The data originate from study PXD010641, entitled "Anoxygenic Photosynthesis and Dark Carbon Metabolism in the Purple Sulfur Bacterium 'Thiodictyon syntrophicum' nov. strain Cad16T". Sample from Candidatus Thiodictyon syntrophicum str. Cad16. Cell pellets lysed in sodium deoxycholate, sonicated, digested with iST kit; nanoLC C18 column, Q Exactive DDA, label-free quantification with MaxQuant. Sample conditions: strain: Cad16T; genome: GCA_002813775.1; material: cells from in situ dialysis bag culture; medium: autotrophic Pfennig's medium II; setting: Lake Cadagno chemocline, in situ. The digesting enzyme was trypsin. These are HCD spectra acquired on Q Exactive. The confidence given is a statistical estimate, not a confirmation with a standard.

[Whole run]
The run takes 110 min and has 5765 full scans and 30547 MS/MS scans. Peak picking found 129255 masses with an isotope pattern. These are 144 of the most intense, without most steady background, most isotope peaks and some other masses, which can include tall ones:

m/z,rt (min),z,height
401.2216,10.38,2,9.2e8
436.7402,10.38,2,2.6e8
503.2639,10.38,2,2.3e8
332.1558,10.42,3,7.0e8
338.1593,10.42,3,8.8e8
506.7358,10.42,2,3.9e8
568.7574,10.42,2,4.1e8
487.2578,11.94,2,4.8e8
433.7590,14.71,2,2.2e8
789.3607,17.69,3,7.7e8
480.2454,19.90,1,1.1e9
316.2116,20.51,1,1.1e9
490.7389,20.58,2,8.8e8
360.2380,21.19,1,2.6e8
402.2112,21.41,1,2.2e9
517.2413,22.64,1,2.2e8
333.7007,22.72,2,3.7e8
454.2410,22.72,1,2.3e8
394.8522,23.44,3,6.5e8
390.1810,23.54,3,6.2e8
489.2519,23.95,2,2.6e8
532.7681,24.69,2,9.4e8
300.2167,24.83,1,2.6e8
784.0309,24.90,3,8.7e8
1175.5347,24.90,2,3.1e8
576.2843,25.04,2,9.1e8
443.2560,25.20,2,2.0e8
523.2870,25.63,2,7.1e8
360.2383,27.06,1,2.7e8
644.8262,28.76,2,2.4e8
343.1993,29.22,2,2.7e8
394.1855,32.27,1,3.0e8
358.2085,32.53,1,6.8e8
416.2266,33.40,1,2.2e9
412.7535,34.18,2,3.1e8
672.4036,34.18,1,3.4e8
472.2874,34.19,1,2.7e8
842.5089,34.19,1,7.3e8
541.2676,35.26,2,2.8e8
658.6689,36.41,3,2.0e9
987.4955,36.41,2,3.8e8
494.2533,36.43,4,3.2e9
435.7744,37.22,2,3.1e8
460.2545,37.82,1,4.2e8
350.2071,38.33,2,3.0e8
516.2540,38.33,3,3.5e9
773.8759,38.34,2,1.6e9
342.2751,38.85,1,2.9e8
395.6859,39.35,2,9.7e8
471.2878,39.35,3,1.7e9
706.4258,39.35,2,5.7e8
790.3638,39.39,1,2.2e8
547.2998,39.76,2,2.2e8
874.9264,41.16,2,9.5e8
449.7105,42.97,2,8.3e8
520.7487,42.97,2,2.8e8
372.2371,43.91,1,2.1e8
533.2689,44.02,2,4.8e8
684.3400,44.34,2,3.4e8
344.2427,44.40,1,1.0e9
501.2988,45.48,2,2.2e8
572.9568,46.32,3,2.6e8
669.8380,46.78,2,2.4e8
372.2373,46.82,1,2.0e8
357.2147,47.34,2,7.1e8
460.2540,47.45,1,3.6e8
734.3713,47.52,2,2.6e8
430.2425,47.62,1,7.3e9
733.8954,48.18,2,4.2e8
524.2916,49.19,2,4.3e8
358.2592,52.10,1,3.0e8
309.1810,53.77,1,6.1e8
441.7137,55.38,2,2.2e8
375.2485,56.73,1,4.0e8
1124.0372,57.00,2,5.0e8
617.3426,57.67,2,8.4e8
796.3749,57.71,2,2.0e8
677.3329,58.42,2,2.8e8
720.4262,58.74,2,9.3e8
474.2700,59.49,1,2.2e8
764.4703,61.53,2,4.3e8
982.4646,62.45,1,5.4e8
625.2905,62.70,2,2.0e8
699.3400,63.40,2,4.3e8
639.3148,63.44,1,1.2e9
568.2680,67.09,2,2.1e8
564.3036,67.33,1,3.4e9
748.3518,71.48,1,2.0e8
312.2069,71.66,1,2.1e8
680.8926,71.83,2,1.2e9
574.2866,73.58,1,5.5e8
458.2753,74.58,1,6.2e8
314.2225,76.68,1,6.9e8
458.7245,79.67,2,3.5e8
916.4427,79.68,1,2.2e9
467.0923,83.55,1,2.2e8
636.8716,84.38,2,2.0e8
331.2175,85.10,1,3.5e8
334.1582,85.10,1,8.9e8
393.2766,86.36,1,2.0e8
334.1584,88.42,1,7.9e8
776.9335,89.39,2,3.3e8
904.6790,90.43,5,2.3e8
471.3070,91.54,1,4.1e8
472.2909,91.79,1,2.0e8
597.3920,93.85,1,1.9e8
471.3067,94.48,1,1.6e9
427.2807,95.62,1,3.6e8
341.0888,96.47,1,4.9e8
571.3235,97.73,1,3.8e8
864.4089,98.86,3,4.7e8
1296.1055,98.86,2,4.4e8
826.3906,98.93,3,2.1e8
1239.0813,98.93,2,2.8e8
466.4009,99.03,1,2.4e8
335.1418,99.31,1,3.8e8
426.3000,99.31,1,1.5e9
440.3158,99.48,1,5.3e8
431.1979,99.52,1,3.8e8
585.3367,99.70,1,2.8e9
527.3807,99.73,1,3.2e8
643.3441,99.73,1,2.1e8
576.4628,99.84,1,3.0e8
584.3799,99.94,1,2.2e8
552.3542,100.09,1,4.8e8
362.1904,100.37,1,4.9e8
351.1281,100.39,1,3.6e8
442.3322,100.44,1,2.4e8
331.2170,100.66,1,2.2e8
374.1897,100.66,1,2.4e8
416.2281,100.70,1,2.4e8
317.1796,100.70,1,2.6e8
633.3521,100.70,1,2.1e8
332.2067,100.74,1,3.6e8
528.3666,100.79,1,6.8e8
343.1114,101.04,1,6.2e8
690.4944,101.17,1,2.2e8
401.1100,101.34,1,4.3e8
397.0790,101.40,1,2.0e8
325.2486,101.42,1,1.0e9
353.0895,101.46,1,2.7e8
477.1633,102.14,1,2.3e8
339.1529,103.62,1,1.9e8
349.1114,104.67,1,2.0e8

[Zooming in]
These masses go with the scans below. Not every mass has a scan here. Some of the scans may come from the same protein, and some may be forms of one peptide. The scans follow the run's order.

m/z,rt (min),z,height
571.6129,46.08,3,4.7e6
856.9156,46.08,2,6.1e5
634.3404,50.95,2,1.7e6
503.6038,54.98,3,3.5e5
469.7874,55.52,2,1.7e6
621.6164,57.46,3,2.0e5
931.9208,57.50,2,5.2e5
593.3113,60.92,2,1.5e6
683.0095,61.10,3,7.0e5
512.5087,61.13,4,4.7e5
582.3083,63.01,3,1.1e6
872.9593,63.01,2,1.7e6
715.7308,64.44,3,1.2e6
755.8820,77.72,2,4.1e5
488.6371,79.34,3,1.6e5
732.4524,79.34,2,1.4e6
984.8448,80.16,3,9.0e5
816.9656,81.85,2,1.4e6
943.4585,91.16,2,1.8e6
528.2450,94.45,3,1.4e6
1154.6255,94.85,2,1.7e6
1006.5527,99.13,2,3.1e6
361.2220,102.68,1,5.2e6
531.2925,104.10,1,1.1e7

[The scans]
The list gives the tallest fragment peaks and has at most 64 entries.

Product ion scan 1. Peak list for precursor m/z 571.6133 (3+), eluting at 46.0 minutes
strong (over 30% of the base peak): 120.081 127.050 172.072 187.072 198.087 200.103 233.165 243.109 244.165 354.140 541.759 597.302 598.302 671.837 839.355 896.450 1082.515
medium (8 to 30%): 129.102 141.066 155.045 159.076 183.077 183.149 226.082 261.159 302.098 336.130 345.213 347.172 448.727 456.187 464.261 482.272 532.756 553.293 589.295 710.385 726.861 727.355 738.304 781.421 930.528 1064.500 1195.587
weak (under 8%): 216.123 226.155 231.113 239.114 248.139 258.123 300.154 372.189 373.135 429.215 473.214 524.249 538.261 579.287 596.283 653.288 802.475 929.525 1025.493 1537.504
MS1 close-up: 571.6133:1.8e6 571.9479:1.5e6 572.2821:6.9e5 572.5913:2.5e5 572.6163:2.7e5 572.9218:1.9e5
Ion assignments: 244.165 -> y2; 345.213 -> y3; 482.272 -> y4; 597.302 -> y5; 710.385 -> y6; 781.421 -> y7; 896.450 -> y8; 448.727 -> y8^2; 1025.493 -> y9; 1082.515 -> y10; 541.759 -> y10^2; 1195.587 -> y11; 598.302 -> y11^2; 671.837 -> y12^2; 172.072 -> b2; 243.109 -> b3; 129.102 -> y1-18; 226.155 -> y2-18; 464.261 -> y4-18; 579.287 -> y5-18; 1064.500 -> y10-18; 532.756 -> y10-18^2; 589.295 -> y11-18^2; 726.861 -> y13-18^2; 727.355 -> y13-17^2; 155.045 -> b2-17; 226.082 -> b3-17; 354.140 -> b4-17; 159.076 -> internal GE-28; 187.072 -> internal GE; 200.103 -> internal AQ; 233.165 -> internal FI-28; 239.114 -> internal HT; 261.159 -> internal FI; 300.154 -> internal IGE; 302.098 -> internal GED; 347.172 -> internal AQF; 373.135 -> internal GEDA; 120.081 -> immonium F
Putative peptide: GNAQFIGEDAIDHTPK - 99%

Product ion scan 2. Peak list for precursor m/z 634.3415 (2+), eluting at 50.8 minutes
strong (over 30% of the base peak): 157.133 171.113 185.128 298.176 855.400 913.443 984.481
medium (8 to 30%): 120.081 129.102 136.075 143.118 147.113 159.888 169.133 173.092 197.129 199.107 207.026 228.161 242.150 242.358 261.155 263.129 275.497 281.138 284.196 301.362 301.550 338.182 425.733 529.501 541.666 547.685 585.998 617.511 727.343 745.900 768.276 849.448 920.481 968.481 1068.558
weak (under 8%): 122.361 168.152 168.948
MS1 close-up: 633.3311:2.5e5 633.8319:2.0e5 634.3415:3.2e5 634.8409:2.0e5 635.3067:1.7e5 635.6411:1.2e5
Ion assignments: 147.113 -> y1; 261.155 -> y2; 913.443 -> y8; 984.481 -> y9; 185.128 -> b2; 284.196 -> b3; 129.102 -> y1-18; 849.448 -> y8-64; 920.481 -> y9-64; 157.133 -> a2; 242.150 -> internal AVA; 120.081 -> immonium F
Putative peptide: LAVASTM[Oxidation]GFLNK - 90%

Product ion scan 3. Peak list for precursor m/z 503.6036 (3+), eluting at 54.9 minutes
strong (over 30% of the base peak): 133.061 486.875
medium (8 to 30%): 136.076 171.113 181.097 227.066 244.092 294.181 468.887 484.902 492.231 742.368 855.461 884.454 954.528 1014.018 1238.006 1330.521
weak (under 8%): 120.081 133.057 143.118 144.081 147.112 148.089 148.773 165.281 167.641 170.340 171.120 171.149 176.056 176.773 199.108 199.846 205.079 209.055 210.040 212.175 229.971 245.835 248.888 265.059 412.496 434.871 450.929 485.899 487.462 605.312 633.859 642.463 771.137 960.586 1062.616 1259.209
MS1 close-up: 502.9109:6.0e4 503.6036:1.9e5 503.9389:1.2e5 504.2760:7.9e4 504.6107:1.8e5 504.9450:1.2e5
Ion assignments: 147.112 -> y1; 492.231 -> y4; 605.312 -> y5; 742.368 -> y6; 855.461 -> y7; 954.528 -> y8; 244.092 -> b2; 227.066 -> b2-17
Putative peptide: DQPTLVLHLESEK - 99%

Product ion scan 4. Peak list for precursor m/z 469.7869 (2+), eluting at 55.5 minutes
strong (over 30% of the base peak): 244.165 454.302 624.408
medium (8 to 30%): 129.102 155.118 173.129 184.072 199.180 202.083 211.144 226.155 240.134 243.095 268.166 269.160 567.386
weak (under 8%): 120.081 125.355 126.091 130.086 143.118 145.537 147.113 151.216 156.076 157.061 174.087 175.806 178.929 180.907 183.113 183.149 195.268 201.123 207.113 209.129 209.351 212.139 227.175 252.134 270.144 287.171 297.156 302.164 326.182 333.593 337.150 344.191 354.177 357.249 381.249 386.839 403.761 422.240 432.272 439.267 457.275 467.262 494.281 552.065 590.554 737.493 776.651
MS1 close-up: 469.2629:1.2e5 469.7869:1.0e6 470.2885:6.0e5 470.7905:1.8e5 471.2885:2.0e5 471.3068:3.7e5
Ion assignments: 147.113 -> y1; 244.165 -> y2; 357.249 -> y3; 454.302 -> y4; 567.386 -> y5; 624.408 -> y6; 737.493 -> y7; 202.083 -> b3; 129.102 -> y1-18; 130.086 -> y1-17; 226.155 -> y2-18; 403.761 -> y8-18^2; 432.272 -> y9-18^2; 184.072 -> b3-18; 297.156 -> b4-18; 354.177 -> b5-18; 467.262 -> b6-18; 174.087 -> a3; 173.129 -> internal SL-28; 183.113 -> internal SL-18; 183.149 -> internal IP-28; 201.123 -> internal SL; 211.144 -> internal IP; 268.166 -> internal GIP; 381.249 -> internal LGIP
Putative peptide: GGSLGIPLPK - 99%

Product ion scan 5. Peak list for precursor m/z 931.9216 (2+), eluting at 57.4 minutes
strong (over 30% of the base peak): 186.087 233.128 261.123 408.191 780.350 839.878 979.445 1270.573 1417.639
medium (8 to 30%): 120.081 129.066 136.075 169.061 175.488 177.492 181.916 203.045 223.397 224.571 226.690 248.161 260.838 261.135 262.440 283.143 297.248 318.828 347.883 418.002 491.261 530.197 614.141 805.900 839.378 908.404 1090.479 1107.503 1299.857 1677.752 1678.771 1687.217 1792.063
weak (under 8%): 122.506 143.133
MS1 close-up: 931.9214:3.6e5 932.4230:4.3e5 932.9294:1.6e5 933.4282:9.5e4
Ion assignments: 248.161 -> y2; 491.261 -> y4; 780.350 -> y7; 908.404 -> y8; 979.445 -> y9; 1107.503 -> y10; 1270.573 -> y11; 1417.639 -> y12; 1677.752 -> y14; 839.378 -> y14^2; 186.087 -> b2; 283.143 -> b3; 1090.479 -> y10-17; 169.061 -> b2-17; 233.128 -> internal PY-28; 261.123 -> internal PY; 408.191 -> internal PYF; 120.081 -> immonium F; 136.075 -> immonium Y
Putative peptide: GQPYFYQAQSSDGWTK - 99%

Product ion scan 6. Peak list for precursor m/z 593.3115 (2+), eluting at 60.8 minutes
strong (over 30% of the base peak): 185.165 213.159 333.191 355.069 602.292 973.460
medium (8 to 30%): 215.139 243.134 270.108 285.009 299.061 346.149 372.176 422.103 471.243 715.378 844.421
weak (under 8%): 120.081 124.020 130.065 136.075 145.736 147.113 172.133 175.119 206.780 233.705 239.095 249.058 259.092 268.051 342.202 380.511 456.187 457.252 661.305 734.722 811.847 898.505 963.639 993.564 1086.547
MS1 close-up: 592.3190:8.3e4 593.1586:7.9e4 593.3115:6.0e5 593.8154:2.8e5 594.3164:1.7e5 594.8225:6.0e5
Ion assignments: 147.113 -> y1; 333.191 -> y2; 602.292 -> y5; 715.378 -> y6; 844.421 -> y7; 973.460 -> y8; 1086.547 -> y9; 213.159 -> b2; 342.202 -> b3; 471.243 -> b4; 185.165 -> a2; 215.139 -> internal LE-28; 243.134 -> internal LE; 259.092 -> internal EE; 270.108 -> internal PGD; 372.176 -> internal LEE; 456.187 -> internal PGDW
Putative peptide: VLEEIPGDWK - 99%

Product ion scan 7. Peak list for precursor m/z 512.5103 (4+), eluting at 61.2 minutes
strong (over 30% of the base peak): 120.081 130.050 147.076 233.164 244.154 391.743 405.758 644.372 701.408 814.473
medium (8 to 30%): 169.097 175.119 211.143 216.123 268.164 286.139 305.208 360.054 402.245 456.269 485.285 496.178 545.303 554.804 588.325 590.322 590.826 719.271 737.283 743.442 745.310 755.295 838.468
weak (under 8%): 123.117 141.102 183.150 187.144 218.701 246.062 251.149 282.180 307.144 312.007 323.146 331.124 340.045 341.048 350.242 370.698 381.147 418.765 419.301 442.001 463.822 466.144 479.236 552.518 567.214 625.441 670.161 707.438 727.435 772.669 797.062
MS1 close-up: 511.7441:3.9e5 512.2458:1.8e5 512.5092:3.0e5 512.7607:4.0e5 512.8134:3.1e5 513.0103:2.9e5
Ion assignments: 175.119 -> y1; 402.245 -> y3; 588.325 -> y4; 701.408 -> y5; 838.468 -> y6; 554.804 -> y9^2; 590.322 -> y10^2; 496.178 -> b5; 567.214 -> b6; 755.295 -> b8; 737.283 -> b8-18; 590.826 -> y10^2 iso1
Putative peptide: DGDHAASTIAAAQHLWINR - 99%

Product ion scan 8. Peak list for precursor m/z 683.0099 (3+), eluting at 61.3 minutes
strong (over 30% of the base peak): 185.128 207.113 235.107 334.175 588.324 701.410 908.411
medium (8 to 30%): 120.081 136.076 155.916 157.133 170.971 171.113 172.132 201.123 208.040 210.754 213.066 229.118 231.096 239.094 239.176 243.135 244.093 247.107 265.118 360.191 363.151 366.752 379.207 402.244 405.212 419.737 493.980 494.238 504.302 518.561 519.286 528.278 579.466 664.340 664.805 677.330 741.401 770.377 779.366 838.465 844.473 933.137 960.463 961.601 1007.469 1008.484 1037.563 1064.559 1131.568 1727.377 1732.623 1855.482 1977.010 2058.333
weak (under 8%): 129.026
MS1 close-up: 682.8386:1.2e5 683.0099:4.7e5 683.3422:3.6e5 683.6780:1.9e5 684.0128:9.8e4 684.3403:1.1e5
The same neutral mass as scan 7, at another charge and at about the same time. The peaks in common include scan 7's y3, y4, y5 and y6.
Ion assignments: 402.244 -> y3; 588.324 -> y4; 701.410 -> y5; 838.465 -> y6; 419.737 -> y6^2; 1037.563 -> y8; 519.286 -> y8^2; 664.805 -> b14-18^2; 677.330 -> precursor-17^3
Putative peptide: DGDHAASTIAAAQHLWINR - 90%

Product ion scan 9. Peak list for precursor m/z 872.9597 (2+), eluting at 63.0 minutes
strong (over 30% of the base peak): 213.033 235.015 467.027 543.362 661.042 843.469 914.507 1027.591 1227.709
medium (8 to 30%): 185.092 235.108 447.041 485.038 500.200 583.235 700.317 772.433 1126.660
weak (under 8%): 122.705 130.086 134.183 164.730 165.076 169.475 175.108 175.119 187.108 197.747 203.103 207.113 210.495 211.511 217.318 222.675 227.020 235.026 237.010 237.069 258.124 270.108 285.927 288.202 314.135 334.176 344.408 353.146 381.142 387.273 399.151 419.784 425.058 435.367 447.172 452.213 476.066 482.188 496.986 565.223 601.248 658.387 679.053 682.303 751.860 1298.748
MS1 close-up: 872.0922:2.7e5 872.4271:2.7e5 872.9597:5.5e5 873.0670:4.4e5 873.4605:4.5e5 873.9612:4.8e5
Ion assignments: 175.119 -> y1; 288.202 -> y2; 387.273 -> y3; 543.362 -> y5; 658.387 -> y6; 772.433 -> y7; 843.469 -> y8; 914.507 -> y9; 1027.591 -> y10; 1126.660 -> y11; 1227.709 -> y12; 1298.748 -> y13; 203.103 -> b2; 447.172 -> b4; 185.092 -> b2-18; 314.135 -> b3-18; 500.200 -> b5-18; 601.248 -> b6-18; 700.317 -> b7-18; 175.108 -> a2
Putative peptide: TTEDATVLAANDGVVLR - 99%

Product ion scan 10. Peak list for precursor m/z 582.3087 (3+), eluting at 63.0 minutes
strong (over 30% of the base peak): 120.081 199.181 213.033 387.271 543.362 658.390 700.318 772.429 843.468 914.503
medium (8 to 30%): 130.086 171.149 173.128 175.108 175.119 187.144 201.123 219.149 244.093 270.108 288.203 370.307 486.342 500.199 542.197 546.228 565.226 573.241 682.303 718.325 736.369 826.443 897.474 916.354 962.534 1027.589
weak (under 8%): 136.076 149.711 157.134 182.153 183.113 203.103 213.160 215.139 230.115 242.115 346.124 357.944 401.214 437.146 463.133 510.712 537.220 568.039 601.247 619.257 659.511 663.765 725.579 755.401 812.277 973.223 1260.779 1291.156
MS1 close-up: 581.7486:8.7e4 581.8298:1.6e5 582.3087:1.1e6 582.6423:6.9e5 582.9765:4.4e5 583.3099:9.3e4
Same neutral mass as scan 9, in a different charge state and at about the same time. Recurring here: that scan's y2, y3, y5, y6, y7, y8, y9 and y10.
Ion assignments: 175.119 -> y1; 288.203 -> y2; 387.271 -> y3; 486.342 -> y4; 543.362 -> y5; 658.390 -> y6; 772.429 -> y7; 843.468 -> y8; 914.503 -> y9; 1027.589 -> y10; 203.103 -> b2; 619.257 -> b6; 718.325 -> b7; 755.401 -> y7-17; 826.443 -> y8-17; 897.474 -> y9-17; 500.199 -> b5-18; 601.247 -> b6-18; 700.318 -> b7-18; 175.108 -> a2; 173.128 -> internal TV-28; 183.113 -> internal TV-18; 201.123 -> internal TV; 213.160 -> internal VL; 346.124 -> internal TED
Putative peptide: TTEDATVLAANDGVVLR - 99%

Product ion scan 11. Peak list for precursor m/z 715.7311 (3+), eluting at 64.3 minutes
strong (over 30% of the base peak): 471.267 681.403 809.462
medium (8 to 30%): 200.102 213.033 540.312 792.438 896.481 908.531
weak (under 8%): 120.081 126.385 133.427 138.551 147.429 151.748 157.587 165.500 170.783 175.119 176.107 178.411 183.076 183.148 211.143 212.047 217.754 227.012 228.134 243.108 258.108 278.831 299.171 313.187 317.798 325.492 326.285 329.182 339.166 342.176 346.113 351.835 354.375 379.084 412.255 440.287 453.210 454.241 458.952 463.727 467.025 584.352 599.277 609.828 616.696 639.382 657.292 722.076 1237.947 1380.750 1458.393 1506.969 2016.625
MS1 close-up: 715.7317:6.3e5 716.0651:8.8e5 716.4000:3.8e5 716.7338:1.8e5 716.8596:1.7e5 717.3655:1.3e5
Ion assignments: 175.119 -> y1; 471.267 -> y4; 584.352 -> y5; 681.403 -> y6; 809.462 -> y7; 908.531 -> y8; 200.102 -> b2; 299.171 -> b3; 540.312 -> b5; 639.382 -> b6; 896.481 -> b9; 454.241 -> y4-17; 792.438 -> y7-17; 183.076 -> b2-17; 183.148 -> internal PL-28; 211.143 -> internal PL; 228.134 -> internal QV; 243.108 -> internal NQ; 258.108 -> internal AGE; 342.176 -> internal VNQ; 412.255 -> internal QLVA; 440.287 -> internal VQLV
Putative peptide: AQVQLVAGEVNQVQPLPQAR - 98%

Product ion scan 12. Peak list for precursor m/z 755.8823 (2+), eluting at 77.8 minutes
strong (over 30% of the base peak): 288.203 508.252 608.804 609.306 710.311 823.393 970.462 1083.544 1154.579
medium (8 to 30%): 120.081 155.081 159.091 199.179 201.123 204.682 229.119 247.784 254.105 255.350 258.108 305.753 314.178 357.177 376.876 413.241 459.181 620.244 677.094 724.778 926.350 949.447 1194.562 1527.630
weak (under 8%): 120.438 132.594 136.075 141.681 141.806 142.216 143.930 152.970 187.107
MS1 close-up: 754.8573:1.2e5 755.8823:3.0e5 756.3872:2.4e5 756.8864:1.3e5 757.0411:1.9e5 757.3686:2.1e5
Ion assignments: 508.252 -> y4; 710.311 -> y6; 823.393 -> y7; 970.462 -> y8; 1083.544 -> y9; 1154.579 -> y10; 229.119 -> b2; 357.177 -> b3; 201.123 -> a2; 258.108 -> internal EQ; 120.081 -> immonium F
Putative peptide: VEQALFLSDFGER - 99%

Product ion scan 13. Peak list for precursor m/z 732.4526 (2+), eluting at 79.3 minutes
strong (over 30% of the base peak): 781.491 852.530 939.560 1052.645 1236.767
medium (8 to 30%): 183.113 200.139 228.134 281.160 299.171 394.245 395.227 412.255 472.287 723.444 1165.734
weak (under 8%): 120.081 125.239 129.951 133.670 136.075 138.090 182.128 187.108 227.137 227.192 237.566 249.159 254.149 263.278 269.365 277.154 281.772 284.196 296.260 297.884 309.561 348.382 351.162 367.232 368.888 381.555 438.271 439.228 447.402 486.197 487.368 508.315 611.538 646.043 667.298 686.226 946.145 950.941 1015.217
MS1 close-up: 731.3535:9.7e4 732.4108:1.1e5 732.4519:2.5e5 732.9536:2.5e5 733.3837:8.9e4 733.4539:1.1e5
Ion assignments: 472.287 -> y4; 781.491 -> y7; 852.530 -> y8; 939.560 -> y9; 1052.645 -> y10; 1165.734 -> y11; 1236.767 -> y12; 228.134 -> b2; 299.171 -> b3; 412.255 -> b4; 281.160 -> b3-18; 394.245 -> b4-18; 395.227 -> b4-17; 508.315 -> b5-17; 200.139 -> a2; 723.444 -> precursor-18^2; 284.196 -> internal VAL
Putative peptide: QVALLSAPLVPVTR - 99%

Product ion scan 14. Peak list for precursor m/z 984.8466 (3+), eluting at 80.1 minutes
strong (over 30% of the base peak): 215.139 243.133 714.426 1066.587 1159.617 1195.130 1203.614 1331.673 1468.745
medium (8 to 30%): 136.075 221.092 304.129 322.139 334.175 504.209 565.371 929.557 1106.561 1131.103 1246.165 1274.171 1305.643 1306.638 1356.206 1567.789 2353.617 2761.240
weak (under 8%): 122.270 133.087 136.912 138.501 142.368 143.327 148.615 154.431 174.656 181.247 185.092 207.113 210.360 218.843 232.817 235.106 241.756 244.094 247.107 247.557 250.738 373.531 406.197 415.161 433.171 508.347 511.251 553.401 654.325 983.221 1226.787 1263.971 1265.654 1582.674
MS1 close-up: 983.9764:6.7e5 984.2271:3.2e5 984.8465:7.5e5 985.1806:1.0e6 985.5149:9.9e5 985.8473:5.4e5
Ion assignments: 714.426 -> y7; 1106.561 -> y11; 1203.614 -> y12; 1331.673 -> y14; 1468.745 -> y15; 1567.789 -> y16; 1066.587 -> y22^2; 1131.103 -> y23^2; 1159.617 -> y24^2; 1195.130 -> y25^2; 1274.171 -> y27^2; 243.133 -> b2; 406.197 -> b3; 1265.654 -> y27-17^2; 215.139 -> a2; 221.092 -> internal YG; 244.094 -> internal DQ; 304.129 -> internal YGT-18; 322.139 -> internal YGT; 508.347 -> internal PVVLV; 136.075 -> immonium Y
Putative peptide: IEYGTAGEGPVVLVVHGAPGGYDQGLGLAR - 90%

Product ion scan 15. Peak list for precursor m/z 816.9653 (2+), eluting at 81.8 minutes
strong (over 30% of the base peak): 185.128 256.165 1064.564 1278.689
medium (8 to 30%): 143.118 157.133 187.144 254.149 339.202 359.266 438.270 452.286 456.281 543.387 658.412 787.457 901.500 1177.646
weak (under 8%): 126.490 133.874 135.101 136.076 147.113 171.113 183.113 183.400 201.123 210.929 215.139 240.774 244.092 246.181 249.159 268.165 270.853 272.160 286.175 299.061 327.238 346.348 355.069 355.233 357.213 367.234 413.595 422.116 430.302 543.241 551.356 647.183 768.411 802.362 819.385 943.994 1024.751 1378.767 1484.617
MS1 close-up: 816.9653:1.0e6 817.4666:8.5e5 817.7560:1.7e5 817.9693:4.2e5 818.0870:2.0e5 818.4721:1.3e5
Ion assignments: 147.113 -> y1; 246.181 -> y2; 359.266 -> y3; 430.302 -> y4; 543.387 -> y5; 658.412 -> y6; 787.457 -> y7; 901.500 -> y8; 1064.564 -> y9; 1177.646 -> y10; 1278.689 -> y11; 185.128 -> b2; 256.165 -> b3; 355.233 -> b4; 456.281 -> b5; 438.270 -> b5-18; 551.356 -> b6-18; 157.133 -> a2; 327.238 -> a4; 143.118 -> internal AV-28; 171.113 -> internal AV; 183.113 -> internal VT-18; 187.144 -> internal TI-28; 201.123 -> internal VT; 215.139 -> internal TI; 244.092 -> internal NE; 254.149 -> internal AVT-18; 272.160 -> internal AVT; 136.076 -> immonium Y
Putative peptide: ALAVTIYNEDLALVK - 99%

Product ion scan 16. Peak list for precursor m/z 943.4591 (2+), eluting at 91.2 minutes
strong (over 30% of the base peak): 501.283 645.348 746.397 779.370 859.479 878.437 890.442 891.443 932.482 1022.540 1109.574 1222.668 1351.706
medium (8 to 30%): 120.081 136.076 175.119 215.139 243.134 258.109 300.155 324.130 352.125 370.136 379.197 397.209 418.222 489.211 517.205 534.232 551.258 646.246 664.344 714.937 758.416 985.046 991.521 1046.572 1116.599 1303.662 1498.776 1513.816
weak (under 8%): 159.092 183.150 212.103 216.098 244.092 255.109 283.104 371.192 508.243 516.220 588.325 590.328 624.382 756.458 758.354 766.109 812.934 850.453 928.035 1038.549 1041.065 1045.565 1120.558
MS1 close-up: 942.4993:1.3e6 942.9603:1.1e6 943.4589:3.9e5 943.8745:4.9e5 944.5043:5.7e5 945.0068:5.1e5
Ion assignments: 175.119 -> y1; 418.222 -> y3; 588.325 -> y5; 645.348 -> y6; 746.397 -> y7; 859.479 -> y8; 1022.540 -> y9; 1109.574 -> y10; 1222.668 -> y11; 1351.706 -> y12; 1498.776 -> y13; 216.098 -> b3; 534.232 -> b6; 255.109 -> b4-18; 370.136 -> b5-17; 516.220 -> b6-18; 517.205 -> b6-17; 646.246 -> b7-17; 758.354 -> b8-18; 215.139 -> internal LT; 243.134 -> internal EL; 120.081 -> immonium F; 136.076 -> immonium Y; 159.092 -> immonium W
Putative peptide: AGSGNFELSYLTGGLGWR at M+1 - 80%; or AGSGN[Deamidated]FELSYLTGGLGWR - 5%

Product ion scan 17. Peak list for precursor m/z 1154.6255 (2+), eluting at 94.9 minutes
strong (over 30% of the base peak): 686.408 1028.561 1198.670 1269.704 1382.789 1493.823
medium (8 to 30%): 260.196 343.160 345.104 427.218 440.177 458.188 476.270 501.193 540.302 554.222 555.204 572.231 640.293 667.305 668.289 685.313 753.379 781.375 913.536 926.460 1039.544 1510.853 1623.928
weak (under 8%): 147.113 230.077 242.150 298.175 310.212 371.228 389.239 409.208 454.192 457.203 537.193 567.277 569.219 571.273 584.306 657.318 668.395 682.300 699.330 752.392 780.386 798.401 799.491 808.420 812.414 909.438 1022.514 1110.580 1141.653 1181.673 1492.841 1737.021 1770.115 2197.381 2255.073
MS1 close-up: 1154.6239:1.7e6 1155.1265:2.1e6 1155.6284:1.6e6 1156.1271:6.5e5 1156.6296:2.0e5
Ion assignments: 147.113 -> y1; 260.196 -> y2; 389.239 -> y3; 476.270 -> y4; 686.408 -> y6; 799.491 -> y7; 913.536 -> y8; 1028.561 -> y9; 1141.653 -> y10; 1198.670 -> y11; 1269.704 -> y12; 1382.789 -> y13; 1510.853 -> y14; 1623.928 -> y15; 1737.021 -> y16; 343.160 -> b4; 457.203 -> b5; 572.231 -> b6; 685.313 -> b7; 798.401 -> b8; 926.460 -> b9; 1039.544 -> b10; 1110.580 -> b11; 371.228 -> y3-18; 668.395 -> y6-18; 1492.841 -> y14-18; 1493.823 -> y14-17; 440.177 -> b5-17; 554.222 -> b6-18; 555.204 -> b6-17; 667.305 -> b7-18; 668.289 -> b7-17; 780.386 -> b8-18; 781.375 -> b8-17; 909.438 -> b9-17; 1022.514 -> b10-17; 657.318 -> a7; 230.077 -> internal DN; 242.150 -> internal IQ; 298.175 -> internal PLS; 345.104 -> internal DND; 427.218 -> internal PLSE; 458.188 -> internal DNDL; 540.302 -> internal PLSEI
Putative peptide: AGVDNDLIQLAGIDNLPLSEIK - 99%

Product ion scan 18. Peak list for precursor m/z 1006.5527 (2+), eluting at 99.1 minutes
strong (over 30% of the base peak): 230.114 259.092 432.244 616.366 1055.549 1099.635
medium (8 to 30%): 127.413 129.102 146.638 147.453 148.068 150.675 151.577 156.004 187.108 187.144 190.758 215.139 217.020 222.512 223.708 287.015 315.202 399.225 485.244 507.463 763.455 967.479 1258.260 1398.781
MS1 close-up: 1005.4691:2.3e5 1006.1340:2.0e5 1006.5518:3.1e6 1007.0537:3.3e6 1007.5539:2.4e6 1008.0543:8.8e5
Ion assignments: 432.244 -> y4; 616.366 -> y6; 1099.635 -> y11; 1398.781 -> y14; 215.139 -> b2; 129.102 -> y1-18; 967.479 -> b10-17; 187.144 -> a2; 399.225 -> internal LGID
Putative peptide: TIAEQADALAALLDALGIDK - 90%

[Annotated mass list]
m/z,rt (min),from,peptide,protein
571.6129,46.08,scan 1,GNAQFIGEDAIDHTPK,DUF4139 domain-containing protein (A0A2K8UI16)
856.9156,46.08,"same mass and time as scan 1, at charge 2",GNAQFIGEDAIDHTPK,DUF4139 domain-containing protein (A0A2K8UI16)
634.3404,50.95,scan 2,LAVASTM[Oxidation]GFLNK,DUF4139 domain-containing protein (A0A2K8UI16)
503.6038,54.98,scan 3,DQPTLVLHLESEK,DUF4139 domain-containing protein (A0A2K8UI16)
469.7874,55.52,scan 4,GGSLGIPLPK,DUF4139 domain-containing protein (A0A2K8UI16)
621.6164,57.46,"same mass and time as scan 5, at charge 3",GQPYFYQAQSSDGWTK,DUF4139 domain-containing protein (A0A2K8UI16)
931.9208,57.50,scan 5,GQPYFYQAQSSDGWTK,DUF4139 domain-containing protein (A0A2K8UI16)
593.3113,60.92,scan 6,VLEEIPGDWK,DUF4139 domain-containing protein (A0A2K8UI16)
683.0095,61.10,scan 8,DGDHAASTIAAAQHLWINR,AB hydrolase-1 domain-containing protein (A0A2K8UG31)
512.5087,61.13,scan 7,DGDHAASTIAAAQHLWINR,AB hydrolase-1 domain-containing protein (A0A2K8UG31)
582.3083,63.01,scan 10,TTEDATVLAANDGVVLR,DUF4139 domain-containing protein (A0A2K8UI16)
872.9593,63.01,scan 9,TTEDATVLAANDGVVLR,DUF4139 domain-containing protein (A0A2K8UI16)
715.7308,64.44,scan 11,AQVQLVAGEVNQVQPLPQAR,DUF4139 domain-containing protein (A0A2K8UI16)
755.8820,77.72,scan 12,VEQALFLSDFGER,AB hydrolase-1 domain-containing protein (A0A2K8UG31)
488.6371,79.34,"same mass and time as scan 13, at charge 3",QVALLSAPLVPVTR,DUF4139 domain-containing protein (A0A2K8UI16)
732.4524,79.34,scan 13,QVALLSAPLVPVTR,DUF4139 domain-containing protein (A0A2K8UI16)
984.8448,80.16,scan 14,IEYGTAGEGPVVLVVHGAPGGYDQGLGLAR,AB hydrolase-1 domain-containing protein (A0A2K8UG31)
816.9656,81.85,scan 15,ALAVTIYNEDLALVK,DUF4139 domain-containing protein (A0A2K8UI16)
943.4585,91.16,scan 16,AGSGNFELSYLTGGLGWR at M+1 (uncertain),DUF4139 domain-containing protein (A0A2K8UI16)
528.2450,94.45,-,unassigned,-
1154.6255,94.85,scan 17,AGVDNDLIQLAGIDNLPLSEIK,AB hydrolase-1 domain-containing protein (A0A2K8UG31)
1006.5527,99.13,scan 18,TIAEQADALAALLDALGIDK,AB hydrolase-1 domain-containing protein (A0A2K8UG31)
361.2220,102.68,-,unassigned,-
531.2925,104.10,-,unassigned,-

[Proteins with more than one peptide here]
- Scans 1, 2, 3, 4, 5, 6, 9, 10, 11, 13, 15 and 16: 11 peptides of DUF4139 domain-containing protein (THSYN_13685, A0A2K8UI16, Candidatus Thiodictyon). These scans cover residues 22-36, 113-129, 153-183, 216-235, 276-289, 295-332, 344-359 and 415-424 of its 462 residues.
- Scans 7, 8, 12, 14, 17 and 18: 5 peptides of AB hydrolase-1 domain-containing protein (THSYN_26185, A0A2K8UG31, Candidatus Thiodictyon). These scans cover residues 33-62, 89-108, 154-166, 227-248 and 266-284 of its 312 residues.